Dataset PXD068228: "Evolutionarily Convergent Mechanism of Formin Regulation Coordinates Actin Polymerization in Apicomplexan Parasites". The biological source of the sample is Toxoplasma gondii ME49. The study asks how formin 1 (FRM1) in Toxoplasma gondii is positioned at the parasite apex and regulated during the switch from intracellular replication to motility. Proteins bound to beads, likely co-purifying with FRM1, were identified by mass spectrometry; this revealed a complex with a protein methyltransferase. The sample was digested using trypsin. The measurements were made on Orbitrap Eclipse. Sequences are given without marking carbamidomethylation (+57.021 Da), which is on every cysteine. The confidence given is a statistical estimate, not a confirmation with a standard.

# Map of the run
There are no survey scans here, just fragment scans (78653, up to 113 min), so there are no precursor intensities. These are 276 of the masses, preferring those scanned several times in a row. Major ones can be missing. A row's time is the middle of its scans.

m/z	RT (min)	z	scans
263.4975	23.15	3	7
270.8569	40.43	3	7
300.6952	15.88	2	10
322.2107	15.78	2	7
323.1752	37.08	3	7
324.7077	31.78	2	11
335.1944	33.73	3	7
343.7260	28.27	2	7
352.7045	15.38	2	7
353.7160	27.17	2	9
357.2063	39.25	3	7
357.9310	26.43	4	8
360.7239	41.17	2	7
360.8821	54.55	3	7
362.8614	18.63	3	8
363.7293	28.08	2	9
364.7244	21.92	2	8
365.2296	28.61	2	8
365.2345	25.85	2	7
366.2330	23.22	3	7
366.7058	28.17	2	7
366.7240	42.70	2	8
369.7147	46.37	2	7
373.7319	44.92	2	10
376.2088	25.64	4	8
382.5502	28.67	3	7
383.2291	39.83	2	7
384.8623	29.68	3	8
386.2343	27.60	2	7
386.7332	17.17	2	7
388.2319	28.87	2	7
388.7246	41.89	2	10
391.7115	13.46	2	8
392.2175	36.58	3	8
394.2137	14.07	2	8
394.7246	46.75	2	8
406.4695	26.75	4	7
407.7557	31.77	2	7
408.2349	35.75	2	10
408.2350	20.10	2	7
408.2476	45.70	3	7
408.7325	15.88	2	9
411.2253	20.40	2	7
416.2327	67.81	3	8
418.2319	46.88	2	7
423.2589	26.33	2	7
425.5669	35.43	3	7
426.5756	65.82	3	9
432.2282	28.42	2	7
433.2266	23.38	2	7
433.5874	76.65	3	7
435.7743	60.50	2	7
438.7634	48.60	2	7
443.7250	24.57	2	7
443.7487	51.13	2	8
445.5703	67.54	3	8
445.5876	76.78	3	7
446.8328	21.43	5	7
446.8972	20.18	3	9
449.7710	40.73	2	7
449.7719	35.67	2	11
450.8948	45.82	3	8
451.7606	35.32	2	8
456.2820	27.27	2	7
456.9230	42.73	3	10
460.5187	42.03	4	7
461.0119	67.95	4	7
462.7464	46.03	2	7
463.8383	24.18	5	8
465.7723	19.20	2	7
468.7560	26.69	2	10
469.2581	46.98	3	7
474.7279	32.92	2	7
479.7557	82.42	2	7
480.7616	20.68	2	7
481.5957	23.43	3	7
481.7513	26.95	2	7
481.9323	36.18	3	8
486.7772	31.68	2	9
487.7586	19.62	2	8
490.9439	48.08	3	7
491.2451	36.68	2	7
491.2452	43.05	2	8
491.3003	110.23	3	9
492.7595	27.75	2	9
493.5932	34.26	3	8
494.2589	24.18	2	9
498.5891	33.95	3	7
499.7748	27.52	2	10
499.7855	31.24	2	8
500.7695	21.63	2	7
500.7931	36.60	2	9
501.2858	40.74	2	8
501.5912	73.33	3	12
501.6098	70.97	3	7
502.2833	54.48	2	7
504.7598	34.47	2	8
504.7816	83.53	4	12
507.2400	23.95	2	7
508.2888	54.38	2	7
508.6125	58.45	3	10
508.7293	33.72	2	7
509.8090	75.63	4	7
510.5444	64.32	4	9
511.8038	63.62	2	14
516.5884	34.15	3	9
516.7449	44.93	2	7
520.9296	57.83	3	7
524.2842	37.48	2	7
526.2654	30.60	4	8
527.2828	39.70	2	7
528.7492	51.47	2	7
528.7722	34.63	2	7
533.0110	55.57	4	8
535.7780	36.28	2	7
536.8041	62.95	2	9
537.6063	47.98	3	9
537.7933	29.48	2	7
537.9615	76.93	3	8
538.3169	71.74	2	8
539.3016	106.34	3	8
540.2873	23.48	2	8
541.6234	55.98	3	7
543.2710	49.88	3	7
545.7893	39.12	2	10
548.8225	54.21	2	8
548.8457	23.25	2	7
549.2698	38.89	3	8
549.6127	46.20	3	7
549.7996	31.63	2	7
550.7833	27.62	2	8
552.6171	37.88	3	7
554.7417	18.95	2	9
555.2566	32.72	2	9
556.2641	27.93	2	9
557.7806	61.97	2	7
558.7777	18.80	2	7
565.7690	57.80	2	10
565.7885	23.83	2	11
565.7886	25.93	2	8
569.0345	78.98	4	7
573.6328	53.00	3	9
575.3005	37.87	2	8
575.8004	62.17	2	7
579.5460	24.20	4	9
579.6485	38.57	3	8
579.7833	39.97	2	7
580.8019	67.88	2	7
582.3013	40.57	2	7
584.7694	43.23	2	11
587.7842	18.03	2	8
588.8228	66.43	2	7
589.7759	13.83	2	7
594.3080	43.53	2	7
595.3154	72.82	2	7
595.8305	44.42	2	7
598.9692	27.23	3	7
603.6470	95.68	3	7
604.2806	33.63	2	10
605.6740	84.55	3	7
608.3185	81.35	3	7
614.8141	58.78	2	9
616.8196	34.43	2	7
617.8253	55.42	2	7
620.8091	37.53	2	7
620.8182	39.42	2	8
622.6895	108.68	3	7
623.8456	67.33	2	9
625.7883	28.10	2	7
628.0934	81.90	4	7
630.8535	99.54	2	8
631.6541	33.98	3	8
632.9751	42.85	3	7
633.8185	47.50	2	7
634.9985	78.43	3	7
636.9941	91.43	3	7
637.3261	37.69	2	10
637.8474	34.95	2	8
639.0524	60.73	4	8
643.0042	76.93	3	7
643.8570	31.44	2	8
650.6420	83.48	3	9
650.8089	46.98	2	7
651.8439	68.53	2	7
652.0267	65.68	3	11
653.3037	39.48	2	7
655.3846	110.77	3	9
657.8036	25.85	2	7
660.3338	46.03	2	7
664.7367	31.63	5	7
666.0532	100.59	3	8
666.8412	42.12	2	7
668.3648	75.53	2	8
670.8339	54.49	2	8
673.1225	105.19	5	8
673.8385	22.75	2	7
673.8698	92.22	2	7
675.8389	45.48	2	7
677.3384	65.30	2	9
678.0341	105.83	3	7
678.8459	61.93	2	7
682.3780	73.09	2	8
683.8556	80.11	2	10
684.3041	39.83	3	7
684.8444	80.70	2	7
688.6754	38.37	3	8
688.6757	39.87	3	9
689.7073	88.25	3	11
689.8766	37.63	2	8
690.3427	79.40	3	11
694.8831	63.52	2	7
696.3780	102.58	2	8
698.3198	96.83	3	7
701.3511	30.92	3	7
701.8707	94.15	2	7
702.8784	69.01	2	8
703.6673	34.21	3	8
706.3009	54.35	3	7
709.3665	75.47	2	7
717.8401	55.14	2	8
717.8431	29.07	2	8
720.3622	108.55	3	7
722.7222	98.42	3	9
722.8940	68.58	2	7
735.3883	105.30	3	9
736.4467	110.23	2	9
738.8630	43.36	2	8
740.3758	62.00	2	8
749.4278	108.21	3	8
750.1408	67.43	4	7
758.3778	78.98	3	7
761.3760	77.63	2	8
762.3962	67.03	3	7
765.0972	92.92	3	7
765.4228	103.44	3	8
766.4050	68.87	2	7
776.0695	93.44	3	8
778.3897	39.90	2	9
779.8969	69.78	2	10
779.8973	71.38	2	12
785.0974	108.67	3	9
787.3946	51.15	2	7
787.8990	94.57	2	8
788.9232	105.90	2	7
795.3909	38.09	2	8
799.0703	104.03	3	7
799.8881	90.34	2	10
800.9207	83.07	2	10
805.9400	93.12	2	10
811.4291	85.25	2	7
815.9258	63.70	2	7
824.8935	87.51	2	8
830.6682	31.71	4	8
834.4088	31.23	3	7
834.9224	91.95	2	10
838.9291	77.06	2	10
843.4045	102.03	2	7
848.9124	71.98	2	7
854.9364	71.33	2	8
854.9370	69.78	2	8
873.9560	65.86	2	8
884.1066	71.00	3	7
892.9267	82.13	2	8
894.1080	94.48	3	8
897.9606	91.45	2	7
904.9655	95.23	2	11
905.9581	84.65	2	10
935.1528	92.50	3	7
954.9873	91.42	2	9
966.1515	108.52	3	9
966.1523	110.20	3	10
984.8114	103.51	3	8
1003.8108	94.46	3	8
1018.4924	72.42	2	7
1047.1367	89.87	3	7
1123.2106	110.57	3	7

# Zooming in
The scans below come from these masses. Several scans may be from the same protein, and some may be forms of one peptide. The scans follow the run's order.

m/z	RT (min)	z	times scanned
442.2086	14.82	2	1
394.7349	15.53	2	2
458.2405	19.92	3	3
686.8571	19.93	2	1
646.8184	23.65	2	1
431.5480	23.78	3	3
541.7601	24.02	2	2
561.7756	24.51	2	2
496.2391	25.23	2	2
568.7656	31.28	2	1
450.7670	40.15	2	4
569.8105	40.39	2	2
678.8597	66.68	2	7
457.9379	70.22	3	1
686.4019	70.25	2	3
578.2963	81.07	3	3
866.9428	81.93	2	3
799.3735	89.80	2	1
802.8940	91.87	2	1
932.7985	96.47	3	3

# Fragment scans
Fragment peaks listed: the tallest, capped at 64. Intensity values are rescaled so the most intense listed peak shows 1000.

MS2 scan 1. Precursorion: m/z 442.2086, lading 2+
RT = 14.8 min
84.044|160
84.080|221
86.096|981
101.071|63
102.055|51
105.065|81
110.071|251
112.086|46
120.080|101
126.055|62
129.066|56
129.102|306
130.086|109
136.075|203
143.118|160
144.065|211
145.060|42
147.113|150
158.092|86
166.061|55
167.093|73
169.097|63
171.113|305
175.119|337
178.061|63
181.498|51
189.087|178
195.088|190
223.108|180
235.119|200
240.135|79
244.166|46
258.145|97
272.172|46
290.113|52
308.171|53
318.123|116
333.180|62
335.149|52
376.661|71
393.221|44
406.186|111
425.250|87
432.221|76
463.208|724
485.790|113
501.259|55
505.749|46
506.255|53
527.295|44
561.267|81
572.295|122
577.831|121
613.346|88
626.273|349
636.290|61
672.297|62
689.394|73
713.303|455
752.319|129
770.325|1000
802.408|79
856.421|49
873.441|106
Leading candidate: LGSYGACR
Conf.: firm
From: Signal recognition particle subunit SRP72 (TGME49_275802, S8GJ89)
Fragment matches: 175.119 is y1 | 335.149 is y2 | 406.186 is y3 | 463.208 is y4 | 626.273 is y5 | 713.303 is y6 | 770.325 is y7 | 171.113 is b2 | 258.145 is b3 | 158.092 is y1-NH3 | 318.123 is y2-NH3 | 752.319 is y7-H2O | 376.661 is y7-H2O++ | 240.135 is b3-H2O | 143.118 is a2 | 101.071 is GA-CO internal | 129.066 is GA internal | 145.060 is GS internal | 86.096 is imm. L/I | 112.086 is imm. R-NH3 | 136.075 is imm. Y

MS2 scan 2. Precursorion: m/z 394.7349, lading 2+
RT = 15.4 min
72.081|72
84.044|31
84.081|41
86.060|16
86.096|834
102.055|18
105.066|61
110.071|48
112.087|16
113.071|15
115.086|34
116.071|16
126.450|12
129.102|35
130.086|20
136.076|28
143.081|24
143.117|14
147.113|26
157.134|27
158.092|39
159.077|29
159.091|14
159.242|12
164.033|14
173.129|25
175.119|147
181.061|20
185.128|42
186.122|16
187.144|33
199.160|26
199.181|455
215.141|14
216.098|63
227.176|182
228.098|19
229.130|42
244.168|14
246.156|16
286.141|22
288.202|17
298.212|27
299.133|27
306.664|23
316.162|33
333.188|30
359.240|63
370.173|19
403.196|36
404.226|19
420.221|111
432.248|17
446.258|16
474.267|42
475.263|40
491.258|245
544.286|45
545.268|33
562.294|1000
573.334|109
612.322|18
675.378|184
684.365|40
Leading candidate: LLAASSAR
Conf.: firm
From: Signal recognition particle subunit SRP72 (TGME49_275802, S8GJ89)
Fragment matches: 175.119 is y1 | 246.156 is y2 | 333.188 is y3 | 420.221 is y4 | 491.258 is y5 | 562.294 is y6 | 675.378 is y7 | 227.176 is b2 | 298.212 is b3 | 158.092 is y1-NH3 | 229.130 is y2-NH3 | 316.162 is y3-NH3 | 403.196 is y4-NH3 | 544.286 is y6-H2O | 545.268 is y6-NH3 | 199.181 is a2 | 115.086 is AA-CO internal | 143.081 is AA internal | 157.134 is LA-CO internal | 159.077 is AS internal | 185.128 is LA internal | 86.096 is imm. L/I | 112.087 is imm. R-NH3

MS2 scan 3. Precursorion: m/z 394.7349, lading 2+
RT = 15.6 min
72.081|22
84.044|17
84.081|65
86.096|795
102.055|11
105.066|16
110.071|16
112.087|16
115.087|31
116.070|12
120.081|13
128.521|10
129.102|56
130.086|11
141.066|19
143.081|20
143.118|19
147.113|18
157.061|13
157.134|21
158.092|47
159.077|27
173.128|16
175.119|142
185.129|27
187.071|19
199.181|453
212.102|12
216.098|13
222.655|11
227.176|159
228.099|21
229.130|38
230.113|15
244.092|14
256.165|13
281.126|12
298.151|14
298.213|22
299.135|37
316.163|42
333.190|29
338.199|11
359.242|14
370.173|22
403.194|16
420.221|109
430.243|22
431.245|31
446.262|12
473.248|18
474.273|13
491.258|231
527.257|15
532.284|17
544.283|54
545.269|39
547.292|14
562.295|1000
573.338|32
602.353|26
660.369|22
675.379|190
The same precursor as scan 2 and at about the same time. Shared peaks include scan 2's b2, b3, y1, y3, y4, y5, y6 and y7.
Leading candidate: LLAASSAR
Conf.: firm
From: Signal recognition particle subunit SRP72 (TGME49_275802, S8GJ89)
Fragment matches: 175.119 is y1 | 333.190 is y3 | 420.221 is y4 | 491.258 is y5 | 562.295 is y6 | 675.379 is y7 | 227.176 is b2 | 298.213 is b3 | 158.092 is y1-NH3 | 229.130 is y2-NH3 | 316.163 is y3-NH3 | 403.194 is y4-NH3 | 473.248 is y5-H2O | 544.283 is y6-H2O | 545.269 is y6-NH3 | 199.181 is a2 | 115.087 is AA-CO internal | 141.066 is AS-H2O internal | 143.081 is AA internal | 157.134 is LA-CO internal | 159.077 is AS internal | 185.129 is LA internal | 212.102 is AAS-H2O internal | 230.113 is AAS internal | 256.165 is LAA internal | 86.096 is imm. L/I | 112.087 is imm. R-NH3

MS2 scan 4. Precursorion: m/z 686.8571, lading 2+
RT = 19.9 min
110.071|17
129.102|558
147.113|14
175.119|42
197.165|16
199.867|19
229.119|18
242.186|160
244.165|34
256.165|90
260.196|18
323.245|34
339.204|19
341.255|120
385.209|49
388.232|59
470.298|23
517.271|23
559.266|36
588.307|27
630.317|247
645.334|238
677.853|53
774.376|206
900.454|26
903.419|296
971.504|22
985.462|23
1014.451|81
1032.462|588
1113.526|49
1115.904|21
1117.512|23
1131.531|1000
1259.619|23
Leading candidate: IKVEEEGAEAAAR
Conf.: firm
From: Signal recognition particle subunit SRP72 (TGME49_275802, S8GJ89)
Fragment matches: 175.119 is y1 | 388.232 is y4 | 517.271 is y5 | 588.307 is y6 | 645.334 is y7 | 774.376 is y8 | 903.419 is y9 | 1032.462 is y10 | 1131.531 is y11 | 1259.619 is y12 | 630.317 is y12++ | 242.186 is b2 | 341.255 is b3 | 470.298 is b4 | 1014.451 is y10-H2O | 1113.526 is y11-H2O | 323.245 is b3-H2O | 677.853 is parent-H2O++ | 229.119 is VE internal

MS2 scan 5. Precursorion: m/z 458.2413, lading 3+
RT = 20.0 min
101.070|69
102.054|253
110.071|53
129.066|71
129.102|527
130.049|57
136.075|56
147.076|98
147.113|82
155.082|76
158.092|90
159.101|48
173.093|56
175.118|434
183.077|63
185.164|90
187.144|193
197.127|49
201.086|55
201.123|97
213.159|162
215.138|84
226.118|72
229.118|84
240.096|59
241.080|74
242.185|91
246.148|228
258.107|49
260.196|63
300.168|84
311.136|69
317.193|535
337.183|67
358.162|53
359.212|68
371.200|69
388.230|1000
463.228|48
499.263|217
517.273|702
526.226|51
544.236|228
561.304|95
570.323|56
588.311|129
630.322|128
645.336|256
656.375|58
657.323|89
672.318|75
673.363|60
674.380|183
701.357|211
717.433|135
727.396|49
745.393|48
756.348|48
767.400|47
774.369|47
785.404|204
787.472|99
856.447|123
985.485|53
The same neutral mass as scan 4, at another charge and at about the same time. The peaks in common include scan 4's b2, y1, y4, y5, y6, y7, y8 and y12++.
Leading candidate: IKVEEEGAEAAAR
Conf.: firm
From: Signal recognition particle subunit SRP72 (TGME49_275802, S8GJ89)
Fragment matches: 175.118 is y1 | 317.193 is y3 | 159.101 is y3++ | 388.230 is y4 | 517.273 is y5 | 588.311 is y6 | 645.336 is y7 | 774.369 is y8 | 630.322 is y12++ | 242.185 is b2 | 300.168 is b5++ | 785.404 is b7 | 856.447 is b8 | 985.485 is b9 | 158.092 is y1-NH3 | 371.200 is y4-NH3 | 499.263 is y5-H2O | 767.400 is b7-H2O | 101.070 is GA-CO internal | 129.066 is GA internal | 173.093 is AE-CO internal | 183.077 is AE-H2O internal | 201.086 is AE internal | 201.123 is VE-CO internal | 229.118 is VE internal | 240.096 is EGA-H2O internal | 258.107 is EGA internal | 358.162 is VEE internal | 102.054 is imm. E

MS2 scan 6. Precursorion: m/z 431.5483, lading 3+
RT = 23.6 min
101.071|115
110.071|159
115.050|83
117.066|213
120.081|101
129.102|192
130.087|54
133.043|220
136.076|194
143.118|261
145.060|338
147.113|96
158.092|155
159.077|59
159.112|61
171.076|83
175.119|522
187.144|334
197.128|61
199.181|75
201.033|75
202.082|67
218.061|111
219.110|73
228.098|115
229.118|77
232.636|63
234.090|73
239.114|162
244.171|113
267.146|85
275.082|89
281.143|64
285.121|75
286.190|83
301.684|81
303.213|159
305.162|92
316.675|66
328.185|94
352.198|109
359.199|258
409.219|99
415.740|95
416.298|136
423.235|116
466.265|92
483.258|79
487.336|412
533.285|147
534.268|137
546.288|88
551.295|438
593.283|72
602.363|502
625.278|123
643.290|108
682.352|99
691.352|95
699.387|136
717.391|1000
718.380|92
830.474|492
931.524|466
Leading candidate: SGGCTLDDAIKR
Conf.: firm
From: Signal recognition particle subunit SRP72 (TGME49_275802, S8GJ89)
Fragment matches: 175.119 is y1 | 303.213 is y2 | 416.298 is y3 | 487.336 is y4 | 244.171 is y4++ | 602.363 is y5 | 301.684 is y5++ | 717.391 is y6 | 359.199 is y6++ | 830.474 is y7 | 415.740 is y7++ | 931.524 is y8 | 466.265 is y8++ | 145.060 is b2 | 202.082 is b3 | 158.092 is y1-NH3 | 286.190 is y2-NH3 | 699.387 is y6-H2O | 117.066 is a2 | 115.050 is GG internal | 218.061 is GC internal | 229.118 is LD internal | 275.082 is GGC internal | 133.043 is imm. C(cam)

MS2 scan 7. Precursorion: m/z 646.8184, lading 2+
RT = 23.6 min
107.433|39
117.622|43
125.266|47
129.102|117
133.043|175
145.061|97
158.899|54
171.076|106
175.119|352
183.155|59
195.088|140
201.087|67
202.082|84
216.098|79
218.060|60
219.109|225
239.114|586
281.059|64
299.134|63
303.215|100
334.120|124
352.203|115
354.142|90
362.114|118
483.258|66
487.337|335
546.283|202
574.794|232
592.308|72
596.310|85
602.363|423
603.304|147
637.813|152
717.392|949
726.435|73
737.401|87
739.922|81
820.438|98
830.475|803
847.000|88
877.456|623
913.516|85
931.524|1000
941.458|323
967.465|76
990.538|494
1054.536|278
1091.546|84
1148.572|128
The same neutral mass as scan 6, in a different charge state and at about the same time. The peaks in common include that scan's b3, y1, y2, y4, y5, y6, y7 and y8.
Leading candidate: SGGCTLDDAIKR
Conf.: firm
From: Signal recognition particle subunit SRP72 (TGME49_275802, S8GJ89)
Fragment matches: 175.119 is y1 | 303.215 is y2 | 487.337 is y4 | 602.363 is y5 | 717.392 is y6 | 830.475 is y7 | 931.524 is y8 | 1091.546 is y9 | 546.283 is y9++ | 1148.572 is y10 | 574.794 is y10++ | 603.304 is y11++ | 145.061 is b2 | 202.082 is b3 | 362.114 is b4 | 913.516 is y8-H2O | 334.120 is a4 | 637.813 is parent-H2O++ | 218.060 is GC internal | 133.043 is imm. C(cam)

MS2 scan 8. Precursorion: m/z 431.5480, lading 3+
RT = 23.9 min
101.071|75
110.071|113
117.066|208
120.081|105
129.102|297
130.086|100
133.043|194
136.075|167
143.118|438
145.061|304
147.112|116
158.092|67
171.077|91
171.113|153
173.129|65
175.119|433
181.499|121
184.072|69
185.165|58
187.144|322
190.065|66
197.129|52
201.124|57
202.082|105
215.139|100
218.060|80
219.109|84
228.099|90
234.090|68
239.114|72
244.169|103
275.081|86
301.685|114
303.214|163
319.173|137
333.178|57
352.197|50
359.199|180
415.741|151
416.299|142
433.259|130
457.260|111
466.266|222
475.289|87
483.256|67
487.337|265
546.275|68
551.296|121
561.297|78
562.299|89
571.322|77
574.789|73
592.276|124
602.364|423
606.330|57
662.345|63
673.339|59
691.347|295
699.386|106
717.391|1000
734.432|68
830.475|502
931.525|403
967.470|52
Same neutral mass as scan 7, in a different charge state and at about the same time. Recurring here: that scan's y2, y4, y5, y6, y7, y8, y9++ and y10++.
Leading candidate: SGGCTLDDAIKR
Conf.: firm
From: Signal recognition particle subunit SRP72 (TGME49_275802, S8GJ89)
Fragment matches: 175.119 is y1 | 303.214 is y2 | 416.299 is y3 | 487.337 is y4 | 244.169 is y4++ | 602.364 is y5 | 301.685 is y5++ | 717.391 is y6 | 359.199 is y6++ | 830.475 is y7 | 415.741 is y7++ | 931.525 is y8 | 466.266 is y8++ | 546.275 is y9++ | 574.789 is y10++ | 145.061 is b2 | 202.082 is b3 | 158.092 is y1-NH3 | 699.386 is y6-H2O | 457.260 is y8-H2O++ | 184.072 is b3-H2O | 117.066 is a2 | 187.144 is TL-CO internal | 190.065 is GC-CO internal | 197.129 is TL-H2O internal | 215.139 is TL internal | 218.060 is GC internal | 275.081 is GGC internal | 133.043 is imm. C(cam)

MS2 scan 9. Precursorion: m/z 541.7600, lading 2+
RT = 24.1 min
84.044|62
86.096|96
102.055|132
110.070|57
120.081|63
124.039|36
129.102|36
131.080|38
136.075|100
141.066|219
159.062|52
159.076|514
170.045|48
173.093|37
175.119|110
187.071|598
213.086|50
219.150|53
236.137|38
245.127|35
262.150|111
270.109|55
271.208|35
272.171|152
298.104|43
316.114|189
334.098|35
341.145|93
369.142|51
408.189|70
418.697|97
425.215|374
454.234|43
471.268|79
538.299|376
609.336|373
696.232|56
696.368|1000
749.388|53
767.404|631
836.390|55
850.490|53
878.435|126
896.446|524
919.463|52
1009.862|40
Leading candidate: GEEASALYSR
Conf.: firm
From: Signal recognition particle subunit SRP72 (TGME49_275802, S8GJ89)
Fragment matches: 175.119 is y1 | 262.150 is y2 | 425.215 is y3 | 538.299 is y4 | 609.336 is y5 | 696.368 is y6 | 767.404 is y7 | 896.446 is y8 | 187.071 is b2 | 316.114 is b3 | 245.127 is y2-NH3 | 408.189 is y3-NH3 | 749.388 is y7-H2O | 878.435 is y8-H2O | 298.104 is b3-H2O | 369.142 is b4-H2O | 159.076 is a2 | 84.044 is imm. E-H2O | 86.096 is imm. L/I | 102.055 is imm. E | 136.075 is imm. Y

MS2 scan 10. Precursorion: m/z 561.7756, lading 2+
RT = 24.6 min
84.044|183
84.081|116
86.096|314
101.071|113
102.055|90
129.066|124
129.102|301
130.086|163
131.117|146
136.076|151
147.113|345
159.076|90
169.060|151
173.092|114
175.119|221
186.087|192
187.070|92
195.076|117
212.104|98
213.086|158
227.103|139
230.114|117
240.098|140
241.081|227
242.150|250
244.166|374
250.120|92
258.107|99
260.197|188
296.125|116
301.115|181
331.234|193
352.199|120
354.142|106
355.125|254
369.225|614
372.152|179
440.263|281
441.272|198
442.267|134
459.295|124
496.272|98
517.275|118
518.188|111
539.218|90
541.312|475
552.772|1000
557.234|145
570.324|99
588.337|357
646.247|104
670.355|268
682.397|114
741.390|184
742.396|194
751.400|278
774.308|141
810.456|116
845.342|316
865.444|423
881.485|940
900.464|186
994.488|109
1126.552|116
Leading candidate: QENYEQALK
Conf.: firm
From: Signal recognition particle subunit SRP72 (TGME49_275802, S8GJ89)
Fragment matches: 147.113 is y1 | 260.197 is y2 | 331.234 is y3 | 459.295 is y4 | 588.337 is y5 | 751.400 is y6 | 865.444 is y7 | 994.488 is y8 | 258.107 is b2 | 372.152 is b3 | 129.102 is y1-H2O | 130.086 is y1-NH3 | 442.267 is y4-NH3 | 570.324 is y5-H2O | 240.098 is b2-H2O | 241.081 is b2-NH3 | 354.142 is b3-H2O | 355.125 is b3-NH3 | 518.188 is b4-NH3 | 646.247 is b5-H2O | 774.308 is b6-H2O | 845.342 is b7-H2O | 101.071 is a1 | 230.114 is a2 | 552.772 is parent-H2O++ | 84.044 is imm. E-H2O | 84.081 is imm. K-NH3 | 86.096 is imm. L/I | 102.055 is imm. E | 136.076 is imm. Y
Further peaks fit a co-eluting peptide: GQDANAPESAAETAPPR/3 at m/z 561.26, with 175.119 is y1 | 186.087 is b2 | 301.115 is b3 | 369.225 is y3 | 440.263 is y4 | 541.312 is y5 | 557.234 is b6 | 670.355 is y6 | 741.390 is y7

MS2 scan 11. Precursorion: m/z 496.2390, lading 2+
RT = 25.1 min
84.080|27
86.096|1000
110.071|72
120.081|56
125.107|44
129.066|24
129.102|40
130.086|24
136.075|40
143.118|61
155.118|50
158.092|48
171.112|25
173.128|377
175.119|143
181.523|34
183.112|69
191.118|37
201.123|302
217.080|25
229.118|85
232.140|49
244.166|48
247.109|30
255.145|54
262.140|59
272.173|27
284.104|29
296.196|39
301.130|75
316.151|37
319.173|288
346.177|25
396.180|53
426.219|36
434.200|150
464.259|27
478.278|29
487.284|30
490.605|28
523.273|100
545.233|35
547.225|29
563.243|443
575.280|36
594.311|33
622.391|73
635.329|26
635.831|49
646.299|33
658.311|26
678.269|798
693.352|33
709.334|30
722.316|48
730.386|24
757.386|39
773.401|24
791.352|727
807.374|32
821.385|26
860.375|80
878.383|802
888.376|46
Leading candidate: LSLDEDSGR
Conf.: firm
From: Signal recognition particle subunit SRP72 (TGME49_275802, S8GJ89)
Fragment matches: 175.119 is y1 | 232.140 is y2 | 319.173 is y3 | 434.200 is y4 | 563.243 is y5 | 678.269 is y6 | 791.352 is y7 | 396.180 is y7++ | 878.383 is y8 | 201.123 is b2 | 158.092 is y1-NH3 | 545.233 is y5-H2O | 860.375 is y8-H2O | 183.112 is b2-H2O | 296.196 is b3-H2O | 173.128 is a2 | 229.118 is LD internal | 316.151 is SLD internal | 86.096 is imm. L/I

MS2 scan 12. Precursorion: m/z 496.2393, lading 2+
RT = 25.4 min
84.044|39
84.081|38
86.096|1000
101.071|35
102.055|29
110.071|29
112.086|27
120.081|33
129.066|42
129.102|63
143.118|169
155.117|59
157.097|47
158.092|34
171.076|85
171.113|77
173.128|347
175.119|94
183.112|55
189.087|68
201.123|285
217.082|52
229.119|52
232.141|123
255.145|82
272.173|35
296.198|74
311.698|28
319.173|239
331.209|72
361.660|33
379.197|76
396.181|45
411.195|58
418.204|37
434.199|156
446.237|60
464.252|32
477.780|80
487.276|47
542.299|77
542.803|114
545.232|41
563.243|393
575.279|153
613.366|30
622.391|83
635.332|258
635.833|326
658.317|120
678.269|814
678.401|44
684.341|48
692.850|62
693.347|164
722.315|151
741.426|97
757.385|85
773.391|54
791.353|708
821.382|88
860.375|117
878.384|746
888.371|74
The same precursor as scan 11 and at about the same time. Recurring here: that scan's y2, y3, y4, y5, y6, y7, y7++ and y8.
Leading candidate: LSLDEDSGR
Conf.: firm
From: Signal recognition particle subunit SRP72 (TGME49_275802, S8GJ89)
Fragment matches: 175.119 is y1 | 232.141 is y2 | 319.173 is y3 | 434.199 is y4 | 563.243 is y5 | 678.269 is y6 | 791.353 is y7 | 396.181 is y7++ | 878.384 is y8 | 201.123 is b2 | 158.092 is y1-NH3 | 545.232 is y5-H2O | 860.375 is y8-H2O | 183.112 is b2-H2O | 296.198 is b3-H2O | 173.128 is a2 | 229.119 is LD internal | 84.044 is imm. E-H2O | 86.096 is imm. L/I | 102.055 is imm. E | 112.086 is imm. R-NH3
Further peaks fit a co-eluting peptide: GIVM(+15.99)EDVGR/2 at m/z 496.25, with 171.113 is b2 | 331.209 is y3 | 446.237 is y4 | 575.279 is y5 | 722.315 is y6 | 821.382 is y7

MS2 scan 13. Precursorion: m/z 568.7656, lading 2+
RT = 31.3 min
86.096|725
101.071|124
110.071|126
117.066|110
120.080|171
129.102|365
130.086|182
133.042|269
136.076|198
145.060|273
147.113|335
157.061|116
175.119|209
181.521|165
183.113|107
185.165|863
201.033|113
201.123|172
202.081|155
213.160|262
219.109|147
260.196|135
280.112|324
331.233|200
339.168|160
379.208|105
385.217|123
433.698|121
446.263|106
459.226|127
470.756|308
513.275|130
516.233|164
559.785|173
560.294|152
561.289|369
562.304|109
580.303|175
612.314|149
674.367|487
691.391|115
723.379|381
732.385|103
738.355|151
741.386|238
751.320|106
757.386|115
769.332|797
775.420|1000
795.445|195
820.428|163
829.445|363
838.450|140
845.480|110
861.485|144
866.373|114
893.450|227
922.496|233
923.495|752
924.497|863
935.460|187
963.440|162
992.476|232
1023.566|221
Relative to scan 8, this peptide measures about 156.11 Da lighter. Shared peaks include scan 8's b2 and b3. Shifted by that mass: that scan's y2 to 147.113 (y1 here), y3 to 260.196 (y2 here), y4 to 331.233 (y3 here), y5 to 446.263 (y4 here), y6 to 561.289 (y5 here).
Leading candidate: SGGCTLDDAIK
Conf.: firm
From: Signal recognition particle subunit SRP72 (TGME49_275802, S8GJ89)
Fragment matches: 147.113 is y1 | 260.196 is y2 | 331.233 is y3 | 446.263 is y4 | 561.289 is y5 | 674.367 is y6 | 775.420 is y7 | 935.460 is y8 | 992.476 is y9 | 145.060 is b2 | 202.081 is b3 | 129.102 is y1-H2O | 130.086 is y1-NH3 | 379.208 is y7-H2O++ | 459.226 is y8-H2O++ | 117.066 is a2 | 86.096 is imm. L/I | 133.042 is imm. C(cam)

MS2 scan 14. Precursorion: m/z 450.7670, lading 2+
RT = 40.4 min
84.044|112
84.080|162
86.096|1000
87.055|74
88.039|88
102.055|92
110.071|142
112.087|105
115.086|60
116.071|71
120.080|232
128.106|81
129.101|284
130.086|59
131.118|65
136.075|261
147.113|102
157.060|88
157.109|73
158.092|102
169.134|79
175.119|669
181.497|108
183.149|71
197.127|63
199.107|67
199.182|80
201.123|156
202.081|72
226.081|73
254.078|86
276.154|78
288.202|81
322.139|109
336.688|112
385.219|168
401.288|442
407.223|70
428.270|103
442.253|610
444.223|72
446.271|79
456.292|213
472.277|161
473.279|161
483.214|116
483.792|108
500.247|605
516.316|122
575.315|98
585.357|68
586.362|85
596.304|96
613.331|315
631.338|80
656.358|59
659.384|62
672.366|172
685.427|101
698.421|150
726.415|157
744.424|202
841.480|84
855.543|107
Leading candidate: RLDDLLR
Conf.: firm
From: Signal recognition particle subunit SRP72 (TGME49_275802, S8GJ89)
Fragment matches: 175.119 is y1 | 288.202 is y2 | 401.288 is y3 | 516.316 is y4 | 631.338 is y5 | 744.424 is y6 | 385.219 is b3 | 500.247 is b4 | 613.331 is b5 | 726.415 is b6 | 157.109 is y1-H2O | 158.092 is y1-NH3 | 596.304 is b5-NH3 | 698.421 is a6 | 442.253 is parent-NH3++ | 86.096 is imm. L/I | 88.039 is imm. D | 112.087 is imm. R-NH3

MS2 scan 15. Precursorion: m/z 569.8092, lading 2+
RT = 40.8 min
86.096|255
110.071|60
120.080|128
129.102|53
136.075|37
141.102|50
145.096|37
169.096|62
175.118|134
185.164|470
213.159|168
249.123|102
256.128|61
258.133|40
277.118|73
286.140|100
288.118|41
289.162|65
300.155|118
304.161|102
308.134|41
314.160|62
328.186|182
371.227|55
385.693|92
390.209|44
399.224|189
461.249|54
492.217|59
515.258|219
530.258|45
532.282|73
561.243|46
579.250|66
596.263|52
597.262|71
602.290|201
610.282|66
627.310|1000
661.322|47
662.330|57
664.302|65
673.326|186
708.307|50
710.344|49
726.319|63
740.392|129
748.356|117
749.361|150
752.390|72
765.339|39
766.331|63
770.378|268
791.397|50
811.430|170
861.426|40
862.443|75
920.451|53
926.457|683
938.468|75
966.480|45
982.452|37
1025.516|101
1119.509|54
Leading candidate: IVDALPPEER
Conf.: firm
From: Signal recognition particle subunit SRP72 (TGME49_275802, S8GJ89)
Fragment matches: 175.118 is y1 | 304.161 is y2 | 530.258 is y4 | 627.310 is y5 | 314.160 is y5++ | 740.392 is y6 | 811.430 is y7 | 926.457 is y8 | 1025.516 is y9 | 213.159 is b2 | 328.186 is b3 | 399.224 is b4 | 610.282 is y5-NH3 | 185.164 is a2 | 371.227 is a4 | 286.140 is VDA internal | 300.155 is DAL internal | 86.096 is imm. L/I
Further peaks fit a co-eluting peptide: EFLSEAASAGR/2 at m/z 569.28, with 277.118 is b2 | 390.209 is y4 | 461.249 is y5 | 532.282 is y6 | 661.322 is y7 | 748.356 is b7

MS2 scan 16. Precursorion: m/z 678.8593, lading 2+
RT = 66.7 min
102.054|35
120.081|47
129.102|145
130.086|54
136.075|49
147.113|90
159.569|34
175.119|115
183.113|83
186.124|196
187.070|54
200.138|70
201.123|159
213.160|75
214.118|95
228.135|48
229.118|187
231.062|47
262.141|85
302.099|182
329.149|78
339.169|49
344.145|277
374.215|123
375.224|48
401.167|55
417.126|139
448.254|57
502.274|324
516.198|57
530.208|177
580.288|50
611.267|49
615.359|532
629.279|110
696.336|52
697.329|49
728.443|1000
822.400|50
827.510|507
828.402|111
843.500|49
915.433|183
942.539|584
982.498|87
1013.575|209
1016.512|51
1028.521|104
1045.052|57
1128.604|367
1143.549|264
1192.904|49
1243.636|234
Leading candidate: LDDADVLLQQAR
Conf.: firm
From: Signal recognition particle subunit SRP72 (TGME49_275802, S8GJ89)
Fragment matches: 175.119 is y1 | 374.215 is y3 | 502.274 is y4 | 615.359 is y5 | 728.443 is y6 | 827.510 is y7 | 942.539 is y8 | 1013.575 is y9 | 1128.604 is y10 | 1243.636 is y11 | 229.118 is b2 | 344.145 is b3 | 530.208 is b5 | 629.279 is b6 | 611.267 is b6-H2O | 201.123 is a2 | 187.070 is DA internal | 213.160 is VL internal | 231.062 is DD internal | 302.099 is DDA internal | 401.167 is DADV internal | 417.126 is DDAD internal

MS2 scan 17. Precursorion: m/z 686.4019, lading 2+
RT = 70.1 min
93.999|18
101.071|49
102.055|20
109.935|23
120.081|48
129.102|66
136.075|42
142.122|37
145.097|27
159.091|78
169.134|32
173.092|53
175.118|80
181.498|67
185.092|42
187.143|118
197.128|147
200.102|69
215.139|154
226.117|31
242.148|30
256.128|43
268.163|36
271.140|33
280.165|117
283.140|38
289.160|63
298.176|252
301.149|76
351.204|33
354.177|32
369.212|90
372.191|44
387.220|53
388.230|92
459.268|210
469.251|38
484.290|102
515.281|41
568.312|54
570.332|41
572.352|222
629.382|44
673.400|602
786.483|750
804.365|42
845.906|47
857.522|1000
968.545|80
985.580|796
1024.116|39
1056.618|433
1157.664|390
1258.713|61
Leading candidate: LTTAQALTLAVNR
Conf.: firm
From: Signal recognition particle subunit SRP72 (TGME49_275802, S8GJ89)
Fragment matches: 175.118 is y1 | 289.160 is y2 | 388.230 is y3 | 459.268 is y4 | 572.352 is y5 | 673.400 is y6 | 786.483 is y7 | 857.522 is y8 | 985.580 is y9 | 1056.618 is y10 | 1157.664 is y11 | 1258.713 is y12 | 215.139 is b2 | 387.220 is b4 | 515.281 is b5 | 968.545 is y9-NH3 | 484.290 is y9-H2O++ | 570.332 is y11-H2O++ | 197.128 is b2-H2O | 298.176 is b3-H2O | 369.212 is b4-H2O | 568.312 is b6-H2O | 187.143 is a2 | 145.097 is TA-CO internal | 173.092 is TA internal | 200.102 is AQ internal | 271.140 is AQA internal | 283.140 is TAQ-H2O internal | 301.149 is TAQ internal | 372.191 is TAQA internal | 101.071 is imm. Q

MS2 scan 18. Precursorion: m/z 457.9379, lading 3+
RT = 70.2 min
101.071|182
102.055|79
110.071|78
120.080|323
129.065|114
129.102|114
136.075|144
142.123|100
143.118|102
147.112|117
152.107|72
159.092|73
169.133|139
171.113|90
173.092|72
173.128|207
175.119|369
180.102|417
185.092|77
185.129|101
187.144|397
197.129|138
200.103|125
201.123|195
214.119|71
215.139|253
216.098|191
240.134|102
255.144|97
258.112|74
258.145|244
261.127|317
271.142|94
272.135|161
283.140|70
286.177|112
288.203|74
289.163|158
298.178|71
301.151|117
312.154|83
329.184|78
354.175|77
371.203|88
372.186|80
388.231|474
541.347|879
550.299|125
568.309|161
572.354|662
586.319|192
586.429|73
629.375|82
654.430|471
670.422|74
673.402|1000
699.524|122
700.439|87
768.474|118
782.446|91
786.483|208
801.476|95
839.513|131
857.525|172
Same neutral mass as scan 17, in a different charge state and at about the same time. The peaks in common include that scan's b2, y1, y2, y3, y5, y6, y7 and y8.
Leading candidate: LTTAQALTLAVNR
Conf.: firm
From: Signal recognition particle subunit SRP72 (TGME49_275802, S8GJ89)
Fragment matches: 175.119 is y1 | 289.163 is y2 | 388.231 is y3 | 572.354 is y5 | 673.402 is y6 | 786.483 is y7 | 857.525 is y8 | 215.139 is b2 | 586.319 is b6 | 272.135 is y2-NH3 | 371.203 is y3-NH3 | 768.474 is y7-H2O | 839.513 is y8-H2O | 197.129 is b2-H2O | 298.178 is b3-H2O | 568.309 is b6-H2O | 782.446 is b8-H2O | 187.144 is a2 | 143.118 is AV-CO internal | 171.113 is AV internal | 173.092 is TA internal | 185.129 is AL internal | 200.103 is AQ internal | 214.119 is VN internal | 271.142 is AQA internal | 283.140 is TAQ-H2O internal | 286.177 is ALT internal | 301.151 is TAQ internal | 372.186 is TAQA internal | 101.071 is imm. Q

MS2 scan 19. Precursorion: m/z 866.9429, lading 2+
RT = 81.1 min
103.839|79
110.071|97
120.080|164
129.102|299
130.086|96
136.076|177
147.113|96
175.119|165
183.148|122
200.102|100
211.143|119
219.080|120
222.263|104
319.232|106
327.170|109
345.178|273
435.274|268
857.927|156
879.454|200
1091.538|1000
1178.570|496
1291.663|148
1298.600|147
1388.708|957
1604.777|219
Leading candidate: KSEPLSPDEVTDLFR
Conf.: firm
From: Signal recognition particle subunit SRP72 (TGME49_275802, S8GJ89)
Fragment matches: 175.119 is y1 | 435.274 is y3 | 879.454 is y7 | 1091.538 is y9 | 1178.570 is y10 | 1291.663 is y11 | 1388.708 is y12 | 1604.777 is y14 | 345.178 is b3 | 1298.600 is b12 | 327.170 is b3-H2O | 857.927 is parent-H2O++ | 183.148 is PL-CO internal | 211.143 is PL internal | 120.080 is imm. F

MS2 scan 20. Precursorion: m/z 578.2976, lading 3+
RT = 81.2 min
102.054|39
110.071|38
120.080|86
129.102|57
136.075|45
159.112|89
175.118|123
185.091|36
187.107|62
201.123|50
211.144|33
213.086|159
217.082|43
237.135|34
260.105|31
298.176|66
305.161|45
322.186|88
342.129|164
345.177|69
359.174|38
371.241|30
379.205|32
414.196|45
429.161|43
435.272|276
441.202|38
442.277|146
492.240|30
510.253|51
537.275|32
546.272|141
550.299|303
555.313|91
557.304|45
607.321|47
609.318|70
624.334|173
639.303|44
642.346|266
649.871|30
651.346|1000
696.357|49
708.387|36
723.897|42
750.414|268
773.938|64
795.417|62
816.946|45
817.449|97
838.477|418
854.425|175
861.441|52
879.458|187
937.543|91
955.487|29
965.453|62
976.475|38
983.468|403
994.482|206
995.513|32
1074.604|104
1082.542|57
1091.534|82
Same neutral mass as scan 19, at another charge and at about the same time. Shared peaks include that scan's b3, y1, y3, y7 and y9.
Leading candidate: KSEPLSPDEVTDLFR
Conf.: firm
From: Signal recognition particle subunit SRP72 (TGME49_275802, S8GJ89)
Fragment matches: 175.118 is y1 | 322.186 is y2 | 435.272 is y3 | 550.299 is y4 | 651.346 is y5 | 750.414 is y6 | 879.458 is y7 | 994.482 is y8 | 1091.534 is y9 | 546.272 is y9++ | 345.177 is b3 | 555.313 is b5 | 642.346 is b6 | 854.425 is b8 | 983.468 is b9 | 492.240 is b9++ | 1082.542 is b10 | 305.161 is y2-NH3 | 861.441 is y7-H2O | 976.475 is y8-H2O | 624.334 is b6-H2O | 965.453 is b9-H2O | 185.091 is SP internal | 201.123 is LS internal | 211.144 is PL internal | 213.086 is PD internal | 217.082 is SE internal | 298.176 is PLS internal | 342.129 is PDE internal | 429.161 is SPDE internal | 510.253 is PLSPD internal | 102.054 is imm. E | 120.080 is imm. F

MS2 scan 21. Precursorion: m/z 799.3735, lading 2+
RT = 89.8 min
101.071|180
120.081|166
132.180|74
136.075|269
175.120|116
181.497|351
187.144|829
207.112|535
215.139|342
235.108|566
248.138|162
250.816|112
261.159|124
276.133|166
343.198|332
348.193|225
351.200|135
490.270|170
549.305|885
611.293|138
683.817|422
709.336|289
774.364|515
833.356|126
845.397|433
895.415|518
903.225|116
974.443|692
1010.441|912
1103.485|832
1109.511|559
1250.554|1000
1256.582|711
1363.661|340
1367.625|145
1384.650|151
Leading candidate: AYLFEEAYCLYR
Conf.: firm
From: Signal recognition particle subunit SRP72 (TGME49_275802, S8GJ89)
Fragment matches: 175.120 is y1 | 611.293 is y4 | 774.364 is y5 | 845.397 is y6 | 974.443 is y7 | 1103.485 is y8 | 1250.554 is y9 | 235.108 is b2 | 348.193 is b3 | 207.112 is a2 | 261.159 is LF internal | 120.081 is imm. F | 136.075 is imm. Y
Further peaks fit a co-eluting peptide: TIQFVDWCPTGFK/2 at m/z 799.89, with 215.139 is b2 | 343.198 is b3 | 490.270 is b4 | 549.305 is y5 | 709.336 is y6 | 895.415 is y7 | 1010.441 is y8 | 1109.511 is y9 | 1256.582 is y10

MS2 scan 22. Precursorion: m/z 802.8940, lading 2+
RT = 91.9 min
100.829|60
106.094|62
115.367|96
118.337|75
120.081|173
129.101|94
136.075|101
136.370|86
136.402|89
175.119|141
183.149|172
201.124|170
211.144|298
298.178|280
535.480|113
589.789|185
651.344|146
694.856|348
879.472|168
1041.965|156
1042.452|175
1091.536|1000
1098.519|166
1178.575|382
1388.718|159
Compared with scan 20, the neutral mass is about 128.10 Da lighter. Recurring here: that scan's y1, y5, y7 and y9.
Leading candidate: SEPLSPDEVTDLFR
Conf.: good
From: Signal recognition particle subunit SRP72 (TGME49_275802, S8GJ89)
Fragment matches: 175.119 is y1 | 651.344 is y5 | 879.472 is y7 | 1091.536 is y9 | 1178.575 is y10 | 589.789 is y10++ | 1388.718 is y12 | 694.856 is y12++ | 183.149 is PL-CO internal | 201.124 is LS internal | 211.144 is PL internal | 298.178 is PLS internal | 120.081 is imm. F

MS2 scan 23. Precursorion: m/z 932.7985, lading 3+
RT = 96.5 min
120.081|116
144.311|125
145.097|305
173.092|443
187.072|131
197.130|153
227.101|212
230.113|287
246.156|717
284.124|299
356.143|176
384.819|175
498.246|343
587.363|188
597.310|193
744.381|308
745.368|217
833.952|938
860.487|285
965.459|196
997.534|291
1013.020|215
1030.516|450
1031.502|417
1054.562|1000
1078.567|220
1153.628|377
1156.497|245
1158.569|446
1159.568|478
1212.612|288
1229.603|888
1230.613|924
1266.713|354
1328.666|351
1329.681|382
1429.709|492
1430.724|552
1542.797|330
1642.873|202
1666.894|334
Leading candidate: TAGEGPEEVDVAVLTVAQTNAFVHDAR
Conf.: good
From: Signal recognition particle subunit SRP72 (TGME49_275802, S8GJ89)
Fragment matches: 246.156 is y2 | 498.246 is y4 | 597.310 is y5 | 744.381 is y6 | 1030.516 is y9 | 1158.569 is y10 | 1229.603 is y11 | 1328.666 is y12 | 1429.709 is y13 | 1542.797 is y14 | 173.092 is b2 | 230.113 is b3 | 145.097 is a2 | 284.124 is EGP internal | 356.143 is PEE internal | 120.081 is imm. F | 1159.568 is y10 isotope | 1230.613 is y11 isotope | 1329.681 is y12 isotope | 1430.724 is y13 isotope

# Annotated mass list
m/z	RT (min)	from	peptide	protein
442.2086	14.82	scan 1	LGSYGACR	Signal recognition particle subunit SRP72 (S8GJ89)
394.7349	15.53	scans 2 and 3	LLAASSAR	Signal recognition particle subunit SRP72 (S8GJ89)
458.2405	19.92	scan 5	IKVEEEGAEAAAR	Signal recognition particle subunit SRP72 (S8GJ89)
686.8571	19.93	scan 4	IKVEEEGAEAAAR	Signal recognition particle subunit SRP72 (S8GJ89)
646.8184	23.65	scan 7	SGGCTLDDAIKR	Signal recognition particle subunit SRP72 (S8GJ89)
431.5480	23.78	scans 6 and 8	SGGCTLDDAIKR	Signal recognition particle subunit SRP72 (S8GJ89)
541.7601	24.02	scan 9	GEEASALYSR	Signal recognition particle subunit SRP72 (S8GJ89)
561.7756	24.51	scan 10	QENYEQALK	Signal recognition particle subunit SRP72 (S8GJ89)
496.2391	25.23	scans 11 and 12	LSLDEDSGR	Signal recognition particle subunit SRP72 (S8GJ89)
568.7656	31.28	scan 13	SGGCTLDDAIK	Signal recognition particle subunit SRP72 (S8GJ89)
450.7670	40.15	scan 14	RLDDLLR	Signal recognition particle subunit SRP72 (S8GJ89)
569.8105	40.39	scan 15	IVDALPPEER	Signal recognition particle subunit SRP72 (S8GJ89)
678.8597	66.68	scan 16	LDDADVLLQQAR	Signal recognition particle subunit SRP72 (S8GJ89)
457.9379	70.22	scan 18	LTTAQALTLAVNR	Signal recognition particle subunit SRP72 (S8GJ89)
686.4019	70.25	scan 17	LTTAQALTLAVNR	Signal recognition particle subunit SRP72 (S8GJ89)
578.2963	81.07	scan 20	KSEPLSPDEVTDLFR	Signal recognition particle subunit SRP72 (S8GJ89)
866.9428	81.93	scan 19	KSEPLSPDEVTDLFR	Signal recognition particle subunit SRP72 (S8GJ89)
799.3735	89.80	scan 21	AYLFEEAYCLYR	Signal recognition particle subunit SRP72 (S8GJ89)
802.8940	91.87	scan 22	SEPLSPDEVTDLFR	Signal recognition particle subunit SRP72 (S8GJ89)
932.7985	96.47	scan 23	TAGEGPEEVDVAVLTVAQTNAFVHDAR	Signal recognition particle subunit SRP72 (S8GJ89)

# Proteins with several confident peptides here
- Scans 1, 2, 3, 4, 5, 6, 7, 8, 9, 10, 11, 12, 13, 14, 15, 16, 17, 18, 19, 20, 21, 22 and 23: 16 peptides of Signal recognition particle subunit SRP72 (TGME49_275802, S8GJ89). These scans cover residues 9-39, 44-52, 77-101, 118-127, 141-148, 218-229, 265-274, 284-310, 328-339, 352-364 and 380-387 of its 730 residues.